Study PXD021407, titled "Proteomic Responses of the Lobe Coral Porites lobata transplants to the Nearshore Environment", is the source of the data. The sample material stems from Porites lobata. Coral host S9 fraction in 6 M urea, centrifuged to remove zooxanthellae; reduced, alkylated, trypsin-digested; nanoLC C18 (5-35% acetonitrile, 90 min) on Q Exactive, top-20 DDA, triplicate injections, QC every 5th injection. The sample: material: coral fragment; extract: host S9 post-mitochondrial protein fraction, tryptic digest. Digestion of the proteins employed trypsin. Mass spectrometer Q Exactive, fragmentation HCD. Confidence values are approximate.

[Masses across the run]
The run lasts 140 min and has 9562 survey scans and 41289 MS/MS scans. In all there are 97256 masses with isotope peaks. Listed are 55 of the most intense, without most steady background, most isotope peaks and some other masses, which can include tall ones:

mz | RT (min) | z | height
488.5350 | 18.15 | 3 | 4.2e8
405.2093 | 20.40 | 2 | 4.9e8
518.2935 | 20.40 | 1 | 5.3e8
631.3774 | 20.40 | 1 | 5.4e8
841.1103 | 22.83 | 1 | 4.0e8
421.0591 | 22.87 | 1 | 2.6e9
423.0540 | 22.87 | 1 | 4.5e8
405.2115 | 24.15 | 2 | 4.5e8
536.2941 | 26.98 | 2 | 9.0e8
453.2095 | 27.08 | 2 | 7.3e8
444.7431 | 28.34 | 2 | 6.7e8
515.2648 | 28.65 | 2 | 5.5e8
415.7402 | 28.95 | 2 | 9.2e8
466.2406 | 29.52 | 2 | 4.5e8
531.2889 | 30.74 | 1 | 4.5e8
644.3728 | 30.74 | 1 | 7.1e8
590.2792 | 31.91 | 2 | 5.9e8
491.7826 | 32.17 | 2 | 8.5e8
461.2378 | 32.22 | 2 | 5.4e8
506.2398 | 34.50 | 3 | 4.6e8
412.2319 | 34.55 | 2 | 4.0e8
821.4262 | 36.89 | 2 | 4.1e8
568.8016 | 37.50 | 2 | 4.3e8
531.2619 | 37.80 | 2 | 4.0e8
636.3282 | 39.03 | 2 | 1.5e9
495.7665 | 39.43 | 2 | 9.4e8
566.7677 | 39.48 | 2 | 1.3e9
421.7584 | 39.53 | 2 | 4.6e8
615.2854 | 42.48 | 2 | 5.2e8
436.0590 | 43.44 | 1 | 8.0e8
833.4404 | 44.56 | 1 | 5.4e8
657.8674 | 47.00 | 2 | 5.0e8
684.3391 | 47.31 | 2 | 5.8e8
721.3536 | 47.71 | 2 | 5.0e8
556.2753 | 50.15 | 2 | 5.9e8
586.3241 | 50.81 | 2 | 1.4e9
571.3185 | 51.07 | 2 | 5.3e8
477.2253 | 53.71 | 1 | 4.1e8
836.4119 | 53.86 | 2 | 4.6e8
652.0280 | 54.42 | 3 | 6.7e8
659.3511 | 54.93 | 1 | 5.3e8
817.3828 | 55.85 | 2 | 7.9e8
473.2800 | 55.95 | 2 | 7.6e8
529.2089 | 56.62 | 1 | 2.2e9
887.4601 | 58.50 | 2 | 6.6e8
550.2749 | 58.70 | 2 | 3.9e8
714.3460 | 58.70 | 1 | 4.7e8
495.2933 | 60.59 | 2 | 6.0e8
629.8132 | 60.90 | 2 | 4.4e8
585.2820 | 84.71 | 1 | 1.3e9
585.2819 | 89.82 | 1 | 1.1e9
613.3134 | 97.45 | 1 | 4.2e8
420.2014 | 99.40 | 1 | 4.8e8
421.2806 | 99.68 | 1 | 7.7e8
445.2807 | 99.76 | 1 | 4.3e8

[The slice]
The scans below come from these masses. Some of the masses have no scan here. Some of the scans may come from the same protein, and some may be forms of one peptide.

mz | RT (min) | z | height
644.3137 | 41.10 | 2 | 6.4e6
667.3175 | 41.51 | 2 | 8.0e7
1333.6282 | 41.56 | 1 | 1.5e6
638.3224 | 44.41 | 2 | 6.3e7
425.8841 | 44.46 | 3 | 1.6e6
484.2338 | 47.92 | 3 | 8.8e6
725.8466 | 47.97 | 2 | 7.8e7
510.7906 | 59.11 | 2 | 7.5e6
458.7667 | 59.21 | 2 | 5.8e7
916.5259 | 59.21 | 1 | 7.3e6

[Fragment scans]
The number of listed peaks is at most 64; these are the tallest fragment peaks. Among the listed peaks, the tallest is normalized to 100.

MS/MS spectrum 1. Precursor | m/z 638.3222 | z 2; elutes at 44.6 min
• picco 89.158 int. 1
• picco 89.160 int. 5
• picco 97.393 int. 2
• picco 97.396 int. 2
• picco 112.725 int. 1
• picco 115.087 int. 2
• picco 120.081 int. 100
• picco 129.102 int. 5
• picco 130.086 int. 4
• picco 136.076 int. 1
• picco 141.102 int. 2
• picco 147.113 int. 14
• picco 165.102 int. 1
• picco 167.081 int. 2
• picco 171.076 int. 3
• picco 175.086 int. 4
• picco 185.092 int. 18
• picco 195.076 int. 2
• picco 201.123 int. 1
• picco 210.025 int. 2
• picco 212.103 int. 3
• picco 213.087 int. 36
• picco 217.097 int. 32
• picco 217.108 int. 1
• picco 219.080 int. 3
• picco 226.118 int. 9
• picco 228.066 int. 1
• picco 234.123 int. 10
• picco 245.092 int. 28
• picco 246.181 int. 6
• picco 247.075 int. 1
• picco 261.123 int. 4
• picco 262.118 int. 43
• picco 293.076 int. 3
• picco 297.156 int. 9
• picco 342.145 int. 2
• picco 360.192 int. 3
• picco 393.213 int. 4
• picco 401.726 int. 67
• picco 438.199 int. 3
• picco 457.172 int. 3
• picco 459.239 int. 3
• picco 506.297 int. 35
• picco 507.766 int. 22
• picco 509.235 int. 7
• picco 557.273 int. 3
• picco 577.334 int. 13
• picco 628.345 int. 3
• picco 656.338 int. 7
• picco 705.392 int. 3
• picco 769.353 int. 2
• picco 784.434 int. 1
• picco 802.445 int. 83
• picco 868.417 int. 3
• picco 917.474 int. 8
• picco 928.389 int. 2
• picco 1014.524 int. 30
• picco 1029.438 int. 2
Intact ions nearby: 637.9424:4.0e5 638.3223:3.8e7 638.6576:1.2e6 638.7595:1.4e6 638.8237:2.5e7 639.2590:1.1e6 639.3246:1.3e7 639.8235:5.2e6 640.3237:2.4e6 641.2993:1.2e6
Best hit: FNPDPQAPYVK (secure)
From: Alpha-glucosidase (PLOB_00004535, A0ABN8N9R5)
Ions assigned: 120.081 (Imm-F) | 129.102 (y(1)-H2O) | 130.086 (y(1)-NH3) | 136.076 (Imm-Y) | 147.113 (y(1)) | 185.092 (internal PD-CO) | 212.103 (internal NP) | 213.087 (internal PD) | 226.118 (internal PQ) | 234.123 (a(2)) | 245.092 (b(2)-NH3) | 246.181 (y(2)) | 261.123 (internal PY) | 262.118 (b(2)) | 297.156 (internal PQA) | 342.145 (b(3)-NH3) | 360.192 (internal PYV) | 393.213 (y(7)-NH3++) | 401.726 (y(7)++) | 438.199 (internal PDPQ) | 457.172 (b(4)-NH3) | 459.239 (y(8)++) | 506.297 (y(4)) | 507.766 (y(9)++) | 509.235 (internal PDPQA) | 557.273 (internal PQAPY) | 577.334 (y(5)) | 656.338 (internal PQAPYV) | 705.392 (y(6)) | 802.445 (y(7)) | 917.474 (y(8)) | 1014.524 (y(9))

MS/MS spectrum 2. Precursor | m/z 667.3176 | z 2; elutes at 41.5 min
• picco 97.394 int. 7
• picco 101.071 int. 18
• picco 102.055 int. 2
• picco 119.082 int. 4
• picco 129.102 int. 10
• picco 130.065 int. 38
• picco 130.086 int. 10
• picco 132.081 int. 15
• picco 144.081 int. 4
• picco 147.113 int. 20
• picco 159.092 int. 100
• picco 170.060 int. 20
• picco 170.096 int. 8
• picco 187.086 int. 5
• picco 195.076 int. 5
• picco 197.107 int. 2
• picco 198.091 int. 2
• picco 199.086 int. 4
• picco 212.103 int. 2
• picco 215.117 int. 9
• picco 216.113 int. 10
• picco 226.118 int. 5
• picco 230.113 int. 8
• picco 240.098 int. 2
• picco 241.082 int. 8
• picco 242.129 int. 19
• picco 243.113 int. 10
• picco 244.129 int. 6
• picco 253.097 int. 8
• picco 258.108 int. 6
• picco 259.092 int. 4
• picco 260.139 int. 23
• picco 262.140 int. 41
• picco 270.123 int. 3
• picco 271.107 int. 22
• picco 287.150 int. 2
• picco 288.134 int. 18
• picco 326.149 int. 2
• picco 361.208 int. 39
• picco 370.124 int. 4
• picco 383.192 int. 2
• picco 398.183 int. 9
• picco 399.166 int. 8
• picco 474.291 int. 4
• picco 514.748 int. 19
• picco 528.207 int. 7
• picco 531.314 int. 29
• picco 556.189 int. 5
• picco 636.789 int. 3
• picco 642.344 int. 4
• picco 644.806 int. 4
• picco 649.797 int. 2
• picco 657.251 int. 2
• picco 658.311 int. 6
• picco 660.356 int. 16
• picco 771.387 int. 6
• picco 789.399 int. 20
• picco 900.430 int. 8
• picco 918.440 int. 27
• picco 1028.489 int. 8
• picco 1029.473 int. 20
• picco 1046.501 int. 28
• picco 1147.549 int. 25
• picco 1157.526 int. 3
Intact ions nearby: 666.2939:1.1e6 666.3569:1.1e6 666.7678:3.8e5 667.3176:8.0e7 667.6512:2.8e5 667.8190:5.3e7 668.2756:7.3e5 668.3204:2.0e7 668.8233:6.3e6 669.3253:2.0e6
Best hit: WTQEEEGIVDK (secure)
From: Alpha-glucosidase (PLOB_00004535, A0ABN8N9R5)
Ions assigned: 101.071 (Imm-Q) | 102.055 (Imm-E) | 129.102 (y(1)-H2O) | 130.086 (y(1)-NH3) | 147.113 (y(1)) | 159.092 (Imm-W) | 212.103 (internal TQ-H2O) | 230.113 (internal TQ) | 240.098 (internal QE-H2O) | 241.082 (internal EE-H2O) | 244.129 (y(2)-H2O) | 258.108 (internal QE) | 259.092 (internal EE) | 260.139 (a(2)) | 262.140 (y(2)) | 270.123 (b(2)-H2O) | 288.134 (b(2)) | 361.208 (y(3)) | 398.183 (b(3)-H2O) | 399.166 (b(3)-NH3) | 474.291 (y(4)) | 514.748 (y(9)-H2O++) | 528.207 (b(4)-NH3) | 531.314 (y(5)) | 642.344 (y(6)-H2O) | 657.251 (b(5)-NH3) | 658.311 (parent-H2O++) | 660.356 (y(6)) | 771.387 (y(7)-H2O) | 789.399 (y(7)) | 900.430 (y(8)-H2O) | 918.440 (y(8)) | 1028.489 (y(9)-H2O) | 1029.473 (y(9)-NH3) | 1046.501 (y(9)) | 1147.549 (y(10))

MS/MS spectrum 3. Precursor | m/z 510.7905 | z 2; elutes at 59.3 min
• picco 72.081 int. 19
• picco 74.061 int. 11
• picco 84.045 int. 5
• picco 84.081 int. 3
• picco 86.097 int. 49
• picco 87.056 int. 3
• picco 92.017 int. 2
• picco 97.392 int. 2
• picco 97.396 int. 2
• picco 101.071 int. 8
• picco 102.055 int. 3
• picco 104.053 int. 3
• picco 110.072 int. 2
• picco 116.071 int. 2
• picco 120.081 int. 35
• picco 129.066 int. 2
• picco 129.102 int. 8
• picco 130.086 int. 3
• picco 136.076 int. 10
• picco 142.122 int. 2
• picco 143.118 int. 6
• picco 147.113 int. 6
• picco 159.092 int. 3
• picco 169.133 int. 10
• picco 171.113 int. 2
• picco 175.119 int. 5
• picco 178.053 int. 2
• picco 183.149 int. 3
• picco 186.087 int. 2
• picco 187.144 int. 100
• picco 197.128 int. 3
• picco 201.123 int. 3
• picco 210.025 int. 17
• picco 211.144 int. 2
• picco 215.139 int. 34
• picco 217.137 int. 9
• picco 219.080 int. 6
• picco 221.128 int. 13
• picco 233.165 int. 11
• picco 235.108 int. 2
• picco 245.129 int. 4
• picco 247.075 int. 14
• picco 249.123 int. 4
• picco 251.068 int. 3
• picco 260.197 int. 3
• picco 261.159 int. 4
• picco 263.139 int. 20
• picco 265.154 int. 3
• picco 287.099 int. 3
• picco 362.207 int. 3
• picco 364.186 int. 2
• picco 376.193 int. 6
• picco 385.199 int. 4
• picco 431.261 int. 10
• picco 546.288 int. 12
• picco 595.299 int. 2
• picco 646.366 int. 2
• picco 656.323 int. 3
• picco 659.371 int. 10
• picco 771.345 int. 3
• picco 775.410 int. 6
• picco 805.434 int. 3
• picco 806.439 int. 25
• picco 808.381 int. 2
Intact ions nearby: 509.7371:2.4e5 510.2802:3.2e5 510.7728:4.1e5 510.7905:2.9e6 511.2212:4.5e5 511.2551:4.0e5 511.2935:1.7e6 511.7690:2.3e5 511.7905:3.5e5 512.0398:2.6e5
Best hit: TLFLDGNLK (secure)
From: Alpha-glucosidase (PLOB_00004535, A0ABN8N9R5)
Ions assigned: 74.061 (a(1)) | 84.081 (Imm-K-NH3) | 86.097 (Imm-L/I) | 87.056 (Imm-N) | 120.081 (Imm-F) | 129.102 (y(1)-H2O) | 130.086 (y(1)-NH3) | 147.113 (y(1)) | 187.144 (a(2)) | 197.128 (b(2)-H2O) | 215.139 (b(2)) | 233.165 (internal LF-CO) | 260.197 (y(2)) | 261.159 (internal LF) | 287.099 (internal DGN) | 362.207 (b(3)) | 431.261 (y(4)) | 546.288 (y(5)) | 659.371 (y(6)) | 806.439 (y(7))

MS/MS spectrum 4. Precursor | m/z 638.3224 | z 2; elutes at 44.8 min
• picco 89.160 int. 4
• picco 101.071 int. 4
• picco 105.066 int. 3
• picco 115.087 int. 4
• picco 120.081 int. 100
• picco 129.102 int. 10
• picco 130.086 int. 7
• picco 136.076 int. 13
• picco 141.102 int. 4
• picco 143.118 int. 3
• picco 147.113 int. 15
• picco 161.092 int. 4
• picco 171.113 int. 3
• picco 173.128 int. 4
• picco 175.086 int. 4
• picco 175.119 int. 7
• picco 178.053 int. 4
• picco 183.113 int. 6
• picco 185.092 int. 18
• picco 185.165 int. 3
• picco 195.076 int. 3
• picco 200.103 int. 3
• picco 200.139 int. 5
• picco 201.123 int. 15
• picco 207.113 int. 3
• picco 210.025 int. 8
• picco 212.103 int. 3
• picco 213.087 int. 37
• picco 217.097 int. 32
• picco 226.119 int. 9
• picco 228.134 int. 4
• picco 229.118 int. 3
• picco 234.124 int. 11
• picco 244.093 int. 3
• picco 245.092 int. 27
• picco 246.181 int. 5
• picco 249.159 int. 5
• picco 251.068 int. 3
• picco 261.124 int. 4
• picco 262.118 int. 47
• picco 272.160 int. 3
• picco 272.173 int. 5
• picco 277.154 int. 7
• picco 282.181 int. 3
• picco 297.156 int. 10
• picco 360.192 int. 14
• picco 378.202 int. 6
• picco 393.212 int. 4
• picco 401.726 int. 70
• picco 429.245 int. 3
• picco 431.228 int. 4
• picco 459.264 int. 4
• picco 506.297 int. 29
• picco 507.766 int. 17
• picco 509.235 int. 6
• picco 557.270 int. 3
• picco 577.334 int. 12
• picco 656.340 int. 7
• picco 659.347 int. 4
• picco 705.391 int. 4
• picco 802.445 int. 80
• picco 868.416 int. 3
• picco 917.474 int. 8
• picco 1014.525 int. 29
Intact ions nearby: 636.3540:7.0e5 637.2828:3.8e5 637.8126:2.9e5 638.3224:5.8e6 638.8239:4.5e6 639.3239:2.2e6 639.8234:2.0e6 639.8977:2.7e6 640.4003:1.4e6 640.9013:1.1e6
The same precursor as scan 1 and at about the same time. Recurring here: scan 1's y(4), y(5), y(6), y(7), y(7)++, y(8), y(9) and y(9)++.
Best hit: FNPDPQAPYVK (secure)
From: Alpha-glucosidase (PLOB_00004535, A0ABN8N9R5)
Ions assigned: 101.071 (Imm-Q) | 120.081 (Imm-F) | 129.102 (y(1)-H2O) | 130.086 (y(1)-NH3) | 136.076 (Imm-Y) | 147.113 (y(1)) | 185.092 (internal PD-CO) | 200.103 (internal QA) | 212.103 (internal NP) | 213.087 (internal PD) | 226.119 (internal PQ) | 234.124 (a(2)) | 245.092 (b(2)-NH3) | 246.181 (y(2)) | 261.124 (internal PY) | 262.118 (b(2)) | 297.156 (internal PQA) | 360.192 (internal PYV) | 393.212 (y(7)-NH3++) | 401.726 (y(7)++) | 431.228 (internal APYV) | 506.297 (y(4)) | 507.766 (y(9)++) | 509.235 (internal PDPQA) | 557.270 (internal PQAPY) | 577.334 (y(5)) | 656.340 (internal PQAPYV) | 705.391 (y(6)) | 802.445 (y(7)) | 917.474 (y(8)) | 1014.525 (y(9))

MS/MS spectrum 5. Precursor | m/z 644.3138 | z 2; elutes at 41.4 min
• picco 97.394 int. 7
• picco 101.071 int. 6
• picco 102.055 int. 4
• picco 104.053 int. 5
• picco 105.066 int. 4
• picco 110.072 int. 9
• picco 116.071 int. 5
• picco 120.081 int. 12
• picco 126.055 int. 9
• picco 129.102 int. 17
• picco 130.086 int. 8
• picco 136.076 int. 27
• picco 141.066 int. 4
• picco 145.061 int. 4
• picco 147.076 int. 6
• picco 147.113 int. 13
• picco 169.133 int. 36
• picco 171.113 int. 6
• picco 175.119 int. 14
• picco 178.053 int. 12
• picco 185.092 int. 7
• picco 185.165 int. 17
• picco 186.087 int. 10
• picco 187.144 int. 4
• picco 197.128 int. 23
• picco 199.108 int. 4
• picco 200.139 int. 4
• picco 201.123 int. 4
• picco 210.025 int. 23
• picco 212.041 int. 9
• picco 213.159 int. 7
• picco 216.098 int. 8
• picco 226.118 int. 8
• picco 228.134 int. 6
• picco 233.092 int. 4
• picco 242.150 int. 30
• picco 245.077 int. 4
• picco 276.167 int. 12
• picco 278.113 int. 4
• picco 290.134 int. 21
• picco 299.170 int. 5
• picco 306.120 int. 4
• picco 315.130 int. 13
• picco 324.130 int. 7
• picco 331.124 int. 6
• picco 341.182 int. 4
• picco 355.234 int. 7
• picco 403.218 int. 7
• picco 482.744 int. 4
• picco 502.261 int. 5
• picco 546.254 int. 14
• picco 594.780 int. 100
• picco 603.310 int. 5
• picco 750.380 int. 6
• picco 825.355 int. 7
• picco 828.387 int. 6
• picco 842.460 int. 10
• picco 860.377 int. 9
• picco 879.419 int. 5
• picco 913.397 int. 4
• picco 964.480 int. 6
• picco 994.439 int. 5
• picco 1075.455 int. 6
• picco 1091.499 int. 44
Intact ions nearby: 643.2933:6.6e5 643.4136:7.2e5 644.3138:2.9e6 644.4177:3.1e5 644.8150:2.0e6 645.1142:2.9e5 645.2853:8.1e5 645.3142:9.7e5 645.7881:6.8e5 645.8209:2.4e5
Best hit: VPPDEFTPETR (secure)
From: Alpha-glucosidase (PLOB_00004535, A0ABN8N9R5)
Ions assigned: 102.055 (Imm-E) | 120.081 (Imm-F) | 169.133 (a(2)) | 175.119 (y(1)) | 197.128 (b(2)) | 276.167 (y(2)) | 502.261 (y(4)) | 546.254 (y(9)++) | 594.780 (y(10)++) | 603.310 (y(5)) | 750.380 (y(6)) | 879.419 (y(7)) | 994.439 (y(8)) | 1091.499 (y(9))

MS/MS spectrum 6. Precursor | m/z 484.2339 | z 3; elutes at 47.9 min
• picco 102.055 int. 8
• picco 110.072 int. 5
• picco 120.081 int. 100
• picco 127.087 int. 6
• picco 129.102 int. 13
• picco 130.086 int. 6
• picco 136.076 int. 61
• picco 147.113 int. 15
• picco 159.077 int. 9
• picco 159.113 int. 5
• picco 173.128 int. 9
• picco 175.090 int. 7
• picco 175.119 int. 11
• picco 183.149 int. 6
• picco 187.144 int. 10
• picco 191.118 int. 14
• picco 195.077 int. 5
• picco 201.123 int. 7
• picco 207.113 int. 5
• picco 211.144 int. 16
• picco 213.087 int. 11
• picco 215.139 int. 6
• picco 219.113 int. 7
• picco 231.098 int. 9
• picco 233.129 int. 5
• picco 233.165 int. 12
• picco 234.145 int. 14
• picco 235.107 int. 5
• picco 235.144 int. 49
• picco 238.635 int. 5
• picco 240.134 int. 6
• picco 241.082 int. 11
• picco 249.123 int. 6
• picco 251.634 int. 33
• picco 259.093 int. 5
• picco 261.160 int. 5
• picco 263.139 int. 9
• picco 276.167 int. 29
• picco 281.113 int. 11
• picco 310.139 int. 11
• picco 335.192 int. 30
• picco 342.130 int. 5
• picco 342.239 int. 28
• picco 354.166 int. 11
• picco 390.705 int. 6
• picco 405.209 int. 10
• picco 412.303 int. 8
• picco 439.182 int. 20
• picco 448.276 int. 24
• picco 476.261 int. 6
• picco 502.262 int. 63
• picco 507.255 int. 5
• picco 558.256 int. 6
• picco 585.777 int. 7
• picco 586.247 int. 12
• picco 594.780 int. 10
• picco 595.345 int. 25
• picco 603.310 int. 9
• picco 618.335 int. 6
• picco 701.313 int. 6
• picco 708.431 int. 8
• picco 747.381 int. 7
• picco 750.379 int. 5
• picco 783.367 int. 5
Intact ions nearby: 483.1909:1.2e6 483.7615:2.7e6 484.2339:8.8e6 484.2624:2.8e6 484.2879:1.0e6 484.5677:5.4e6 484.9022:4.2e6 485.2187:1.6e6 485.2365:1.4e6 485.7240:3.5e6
Relative to scan 5, the neutral mass is about 163.07 Da heavier. The peaks in common include that scan's y(1), y(2), y(4), y(5), y(6) and y(10)++.
Best hit: YVPPDEFTPETR (secure)
From: Alpha-glucosidase (PLOB_00004535, A0ABN8N9R5)
Ions assigned: 102.055 (Imm-E) | 120.081 (Imm-F) | 136.076 (Imm-Y) | 175.119 (y(1)) | 213.087 (internal PD) | 231.098 (internal ET) | 235.144 (a(2)) | 249.123 (internal FT) | 251.634 (y(4)++) | 263.139 (b(2)) | 276.167 (y(2)) | 310.139 (internal PPD) | 342.130 (internal PDE) | 405.209 (y(3)) | 439.182 (internal PPDE) | 502.262 (y(4)) | 585.777 (y(10)-H2O++) | 586.247 (internal PPDEF) | 594.780 (y(10)++) | 603.310 (y(5)) | 701.313 (b(6)) | 750.379 (y(6))
Further peaks fit a co-eluting peptide: EELFITSK, charge 2, m/z 483.76; its peaks: 147.113 (y(1)) | 234.145 (y(2)) | 259.093 (b(2)) | 335.192 (y(3)) | 448.276 (y(4)) | 595.345 (y(5)) | 708.431 (y(6))

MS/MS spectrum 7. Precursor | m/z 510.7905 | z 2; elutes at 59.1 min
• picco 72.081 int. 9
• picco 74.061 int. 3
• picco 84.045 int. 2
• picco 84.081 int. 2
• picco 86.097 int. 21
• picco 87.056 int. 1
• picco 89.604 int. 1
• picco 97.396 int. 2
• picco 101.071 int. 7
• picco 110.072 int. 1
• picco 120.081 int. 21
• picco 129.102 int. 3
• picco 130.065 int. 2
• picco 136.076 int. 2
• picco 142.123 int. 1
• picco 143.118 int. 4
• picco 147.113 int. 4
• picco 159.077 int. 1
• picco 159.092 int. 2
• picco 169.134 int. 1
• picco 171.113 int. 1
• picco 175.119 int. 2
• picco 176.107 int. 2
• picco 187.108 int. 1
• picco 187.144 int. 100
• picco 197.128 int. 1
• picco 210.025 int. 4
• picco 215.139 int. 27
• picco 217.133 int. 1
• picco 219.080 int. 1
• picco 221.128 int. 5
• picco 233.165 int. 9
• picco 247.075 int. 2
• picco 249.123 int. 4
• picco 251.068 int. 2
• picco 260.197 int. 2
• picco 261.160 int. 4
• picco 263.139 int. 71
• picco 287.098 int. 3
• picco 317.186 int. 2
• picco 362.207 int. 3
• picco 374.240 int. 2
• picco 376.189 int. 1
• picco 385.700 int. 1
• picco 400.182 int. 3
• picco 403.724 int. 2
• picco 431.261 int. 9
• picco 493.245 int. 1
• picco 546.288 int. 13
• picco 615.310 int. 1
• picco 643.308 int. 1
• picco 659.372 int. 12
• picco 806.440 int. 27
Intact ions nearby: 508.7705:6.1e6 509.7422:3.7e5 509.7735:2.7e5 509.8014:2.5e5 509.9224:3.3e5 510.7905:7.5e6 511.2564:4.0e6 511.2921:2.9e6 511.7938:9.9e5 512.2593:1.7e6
The same precursor as scan 3 and at about the same time. The peaks in common include scan 3's b(2), b(3), y(1), y(2), y(4), y(5), y(6) and y(7).
Best hit: TLFLDGNLK (secure)
From: Alpha-glucosidase (PLOB_00004535, A0ABN8N9R5)
Ions assigned: 74.061 (a(1)) | 84.081 (Imm-K-NH3) | 86.097 (Imm-L/I) | 87.056 (Imm-N) | 120.081 (Imm-F) | 129.102 (y(1)-H2O) | 147.113 (y(1)) | 187.144 (a(2)) | 197.128 (b(2)-H2O) | 215.139 (b(2)) | 233.165 (internal LF-CO) | 260.197 (y(2)) | 261.160 (internal LF) | 287.098 (internal DGN) | 362.207 (b(3)) | 374.240 (y(3)) | 376.189 (internal FLD) | 400.182 (internal LDGN) | 403.724 (y(7)++) | 431.261 (y(4)) | 546.288 (y(5)) | 659.372 (y(6)) | 806.440 (y(7))

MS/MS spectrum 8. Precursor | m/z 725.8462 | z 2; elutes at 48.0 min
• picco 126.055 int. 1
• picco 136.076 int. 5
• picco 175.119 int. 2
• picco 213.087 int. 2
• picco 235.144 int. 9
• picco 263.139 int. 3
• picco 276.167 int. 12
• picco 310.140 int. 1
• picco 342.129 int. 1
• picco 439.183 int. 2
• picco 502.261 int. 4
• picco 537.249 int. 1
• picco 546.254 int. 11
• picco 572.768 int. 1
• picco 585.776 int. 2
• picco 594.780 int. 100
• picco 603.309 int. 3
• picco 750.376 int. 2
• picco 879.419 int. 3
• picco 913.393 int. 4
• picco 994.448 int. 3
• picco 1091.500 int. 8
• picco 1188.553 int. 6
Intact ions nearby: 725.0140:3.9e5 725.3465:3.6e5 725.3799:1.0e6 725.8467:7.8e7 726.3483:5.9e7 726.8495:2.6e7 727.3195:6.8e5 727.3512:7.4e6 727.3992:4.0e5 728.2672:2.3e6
Same neutral mass as scan 6, at another charge and at about the same time. Recurring here: scan 6's b(2), y(1), y(2), y(4), y(5), y(6) and y(10)++.
Best hit: YVPPDEFTPETR (secure)
From: Alpha-glucosidase (PLOB_00004535, A0ABN8N9R5)
Ions assigned: 136.076 (Imm-Y) | 175.119 (y(1)) | 213.087 (internal PD) | 235.144 (a(2)) | 263.139 (b(2)) | 276.167 (y(2)) | 310.140 (internal PPD) | 342.129 (internal PDE) | 439.183 (internal PPDE) | 502.261 (y(4)) | 537.249 (y(9)-H2O++) | 546.254 (y(9)++) | 585.776 (y(10)-H2O++) | 594.780 (y(10)++) | 603.309 (y(5)) | 750.376 (y(6)) | 879.419 (y(7)) | 994.448 (y(8)) | 1091.500 (y(9)) | 1188.553 (y(10))

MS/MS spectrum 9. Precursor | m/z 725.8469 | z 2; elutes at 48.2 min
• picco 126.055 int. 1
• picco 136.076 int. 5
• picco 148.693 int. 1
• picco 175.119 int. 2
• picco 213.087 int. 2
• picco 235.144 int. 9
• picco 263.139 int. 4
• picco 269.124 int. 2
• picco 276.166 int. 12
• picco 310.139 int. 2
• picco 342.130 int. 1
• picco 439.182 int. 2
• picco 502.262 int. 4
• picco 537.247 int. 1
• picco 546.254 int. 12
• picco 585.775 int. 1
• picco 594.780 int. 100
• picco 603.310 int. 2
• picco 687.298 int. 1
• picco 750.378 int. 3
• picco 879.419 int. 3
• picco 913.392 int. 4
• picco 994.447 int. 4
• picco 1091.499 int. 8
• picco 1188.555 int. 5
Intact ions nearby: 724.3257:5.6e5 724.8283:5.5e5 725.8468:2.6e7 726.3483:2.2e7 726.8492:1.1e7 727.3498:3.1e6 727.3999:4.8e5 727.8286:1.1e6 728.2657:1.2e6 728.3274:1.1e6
The same neutral mass as scan 6, at another charge and at about the same time. Shared peaks include scan 6's b(2), y(1), y(2), y(4), y(5), y(6) and y(10)++.
Best hit: YVPPDEFTPETR (secure)
From: Alpha-glucosidase (PLOB_00004535, A0ABN8N9R5)
Ions assigned: 136.076 (Imm-Y) | 175.119 (y(1)) | 213.087 (internal PD) | 235.144 (a(2)) | 263.139 (b(2)) | 276.166 (y(2)) | 310.139 (internal PPD) | 342.130 (internal PDE) | 439.182 (internal PPDE) | 502.262 (y(4)) | 537.247 (y(9)-H2O++) | 546.254 (y(9)++) | 585.775 (y(10)-H2O++) | 594.780 (y(10)++) | 603.310 (y(5)) | 687.298 (internal PPDEFT) | 750.378 (y(6)) | 879.419 (y(7)) | 994.447 (y(8)) | 1091.499 (y(9)) | 1188.555 (y(10))

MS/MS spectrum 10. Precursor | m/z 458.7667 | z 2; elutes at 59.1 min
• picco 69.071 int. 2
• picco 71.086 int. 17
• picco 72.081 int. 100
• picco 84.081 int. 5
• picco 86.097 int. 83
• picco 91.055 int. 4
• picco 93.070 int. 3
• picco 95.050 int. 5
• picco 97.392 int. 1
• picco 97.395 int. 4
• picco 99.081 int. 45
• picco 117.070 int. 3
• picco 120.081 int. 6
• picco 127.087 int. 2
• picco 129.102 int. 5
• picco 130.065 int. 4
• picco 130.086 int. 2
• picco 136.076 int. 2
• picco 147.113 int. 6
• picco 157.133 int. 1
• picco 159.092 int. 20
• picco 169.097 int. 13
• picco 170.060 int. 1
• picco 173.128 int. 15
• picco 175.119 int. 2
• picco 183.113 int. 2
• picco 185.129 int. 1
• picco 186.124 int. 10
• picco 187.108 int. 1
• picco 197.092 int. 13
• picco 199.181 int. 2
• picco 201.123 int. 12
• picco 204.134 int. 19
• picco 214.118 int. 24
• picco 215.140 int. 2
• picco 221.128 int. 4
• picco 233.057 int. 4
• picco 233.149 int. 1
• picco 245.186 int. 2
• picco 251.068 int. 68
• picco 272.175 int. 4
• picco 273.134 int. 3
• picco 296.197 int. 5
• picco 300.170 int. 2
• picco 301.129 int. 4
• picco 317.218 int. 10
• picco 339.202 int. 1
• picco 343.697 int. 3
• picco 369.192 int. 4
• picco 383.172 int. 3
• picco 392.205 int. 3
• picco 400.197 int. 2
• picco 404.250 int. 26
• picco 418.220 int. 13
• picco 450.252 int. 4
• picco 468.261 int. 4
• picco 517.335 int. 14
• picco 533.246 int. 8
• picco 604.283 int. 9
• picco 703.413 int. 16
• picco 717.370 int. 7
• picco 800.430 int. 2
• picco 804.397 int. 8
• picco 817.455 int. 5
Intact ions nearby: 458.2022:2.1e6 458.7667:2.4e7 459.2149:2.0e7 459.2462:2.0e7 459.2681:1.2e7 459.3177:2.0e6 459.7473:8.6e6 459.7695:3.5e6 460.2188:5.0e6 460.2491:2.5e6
Best hit: VNWISLGK (secure)
From: Alpha-glucosidase (PLOB_00004535, A0ABN8N9R5)
Ions assigned: 72.081 (Imm-V) | 84.081 (Imm-K-NH3) | 86.097 (Imm-L/I) | 129.102 (y(1)-H2O) | 130.086 (y(1)-NH3) | 147.113 (y(1)) | 159.092 (Imm-W) | 173.128 (internal IS-CO) | 183.113 (internal IS-H2O) | 186.124 (a(2)) | 187.108 (y(2)-NH3) | 197.092 (b(2)-NH3) | 201.123 (internal IS) | 204.134 (y(2)) | 214.118 (b(2)) | 272.175 (internal WI-CO) | 273.134 (internal NW-CO) | 300.170 (internal WI) | 301.129 (internal NW) | 317.218 (y(3)) | 343.697 (y(6)-NH3++) | 383.172 (b(3)-NH3) | 400.197 (b(3)) | 404.250 (y(4)) | 450.252 (parent-NH3++) | 517.335 (y(5)) | 703.413 (y(6)) | 800.430 (y(7)-NH3) | 817.455 (y(7))

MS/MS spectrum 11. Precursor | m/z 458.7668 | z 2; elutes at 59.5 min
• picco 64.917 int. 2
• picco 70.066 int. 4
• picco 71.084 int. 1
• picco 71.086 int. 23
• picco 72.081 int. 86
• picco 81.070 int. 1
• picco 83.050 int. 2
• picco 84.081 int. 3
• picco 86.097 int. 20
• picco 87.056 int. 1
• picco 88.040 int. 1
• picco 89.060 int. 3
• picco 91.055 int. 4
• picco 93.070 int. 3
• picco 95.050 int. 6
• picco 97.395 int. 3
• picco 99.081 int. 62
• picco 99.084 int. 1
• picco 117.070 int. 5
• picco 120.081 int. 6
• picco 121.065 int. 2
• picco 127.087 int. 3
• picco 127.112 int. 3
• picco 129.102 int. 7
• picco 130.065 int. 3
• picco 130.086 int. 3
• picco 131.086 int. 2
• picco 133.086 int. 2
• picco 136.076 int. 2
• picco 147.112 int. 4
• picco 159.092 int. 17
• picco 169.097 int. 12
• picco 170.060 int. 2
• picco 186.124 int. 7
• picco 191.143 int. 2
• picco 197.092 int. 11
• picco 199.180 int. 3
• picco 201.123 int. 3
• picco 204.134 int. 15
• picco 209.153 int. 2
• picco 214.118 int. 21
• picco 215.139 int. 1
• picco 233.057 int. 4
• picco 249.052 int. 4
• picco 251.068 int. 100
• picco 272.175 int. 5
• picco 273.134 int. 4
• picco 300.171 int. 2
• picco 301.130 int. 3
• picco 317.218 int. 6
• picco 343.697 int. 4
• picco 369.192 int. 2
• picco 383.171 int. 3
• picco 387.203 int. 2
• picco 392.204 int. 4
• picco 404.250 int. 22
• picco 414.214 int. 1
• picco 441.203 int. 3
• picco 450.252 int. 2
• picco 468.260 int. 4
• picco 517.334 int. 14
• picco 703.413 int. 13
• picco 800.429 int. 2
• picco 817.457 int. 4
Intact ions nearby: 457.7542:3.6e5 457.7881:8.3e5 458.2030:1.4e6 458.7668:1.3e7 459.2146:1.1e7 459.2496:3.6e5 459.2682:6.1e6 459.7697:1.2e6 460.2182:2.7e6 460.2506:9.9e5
Same precursor as scan 10 and at about the same time. Shared peaks include that scan's b(2), y(1), y(2), y(3), y(4), y(5), y(6) and y(7).
Best hit: VNWISLGK (secure)
From: Alpha-glucosidase (PLOB_00004535, A0ABN8N9R5)
Ions assigned: 72.081 (Imm-V) | 84.081 (Imm-K-NH3) | 86.097 (Imm-L/I) | 87.056 (Imm-N) | 129.102 (y(1)-H2O) | 130.086 (y(1)-NH3) | 147.112 (y(1)) | 159.092 (Imm-W) | 186.124 (a(2)) | 197.092 (b(2)-NH3) | 201.123 (internal IS) | 204.134 (y(2)) | 214.118 (b(2)) | 272.175 (internal WI-CO) | 273.134 (internal NW-CO) | 300.171 (internal WI) | 301.130 (internal NW) | 317.218 (y(3)) | 343.697 (y(6)-NH3++) | 369.192 (internal WIS-H2O) | 383.171 (b(3)-NH3) | 387.203 (internal WIS) | 404.250 (y(4)) | 414.214 (internal NWI) | 450.252 (parent-NH3++) | 517.334 (y(5)) | 703.413 (y(6)) | 800.429 (y(7)-NH3) | 817.457 (y(7))

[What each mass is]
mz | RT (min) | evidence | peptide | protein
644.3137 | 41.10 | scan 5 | VPPDEFTPETR | Alpha-glucosidase (A0ABN8N9R5)
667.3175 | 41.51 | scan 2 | WTQEEEGIVDK | Alpha-glucosidase (A0ABN8N9R5)
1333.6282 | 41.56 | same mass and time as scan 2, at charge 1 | WTQEEEGIVDK | Alpha-glucosidase (A0ABN8N9R5)
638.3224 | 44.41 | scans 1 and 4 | FNPDPQAPYVK | Alpha-glucosidase (A0ABN8N9R5)
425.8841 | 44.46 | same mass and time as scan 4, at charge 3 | FNPDPQAPYVK | Alpha-glucosidase (A0ABN8N9R5)
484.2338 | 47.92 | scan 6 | YVPPDEFTPETR | Alpha-glucosidase (A0ABN8N9R5)
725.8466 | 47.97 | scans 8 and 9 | YVPPDEFTPETR | Alpha-glucosidase (A0ABN8N9R5)
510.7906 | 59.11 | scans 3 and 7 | TLFLDGNLK | Alpha-glucosidase (A0ABN8N9R5)
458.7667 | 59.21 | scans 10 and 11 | VNWISLGK | Alpha-glucosidase (A0ABN8N9R5)
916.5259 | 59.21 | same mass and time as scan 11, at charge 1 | VNWISLGK | Alpha-glucosidase (A0ABN8N9R5)

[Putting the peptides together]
- Scans 1, 2, 3, 4, 5, 6, 7, 8, 9, 10 and 11: 6 peptides of Alpha-glucosidase (PLOB_00004535, A0ABN8N9R5). These scans cover residues 6-25, 29-39, 41-49 and 64-74 of its 953 residues.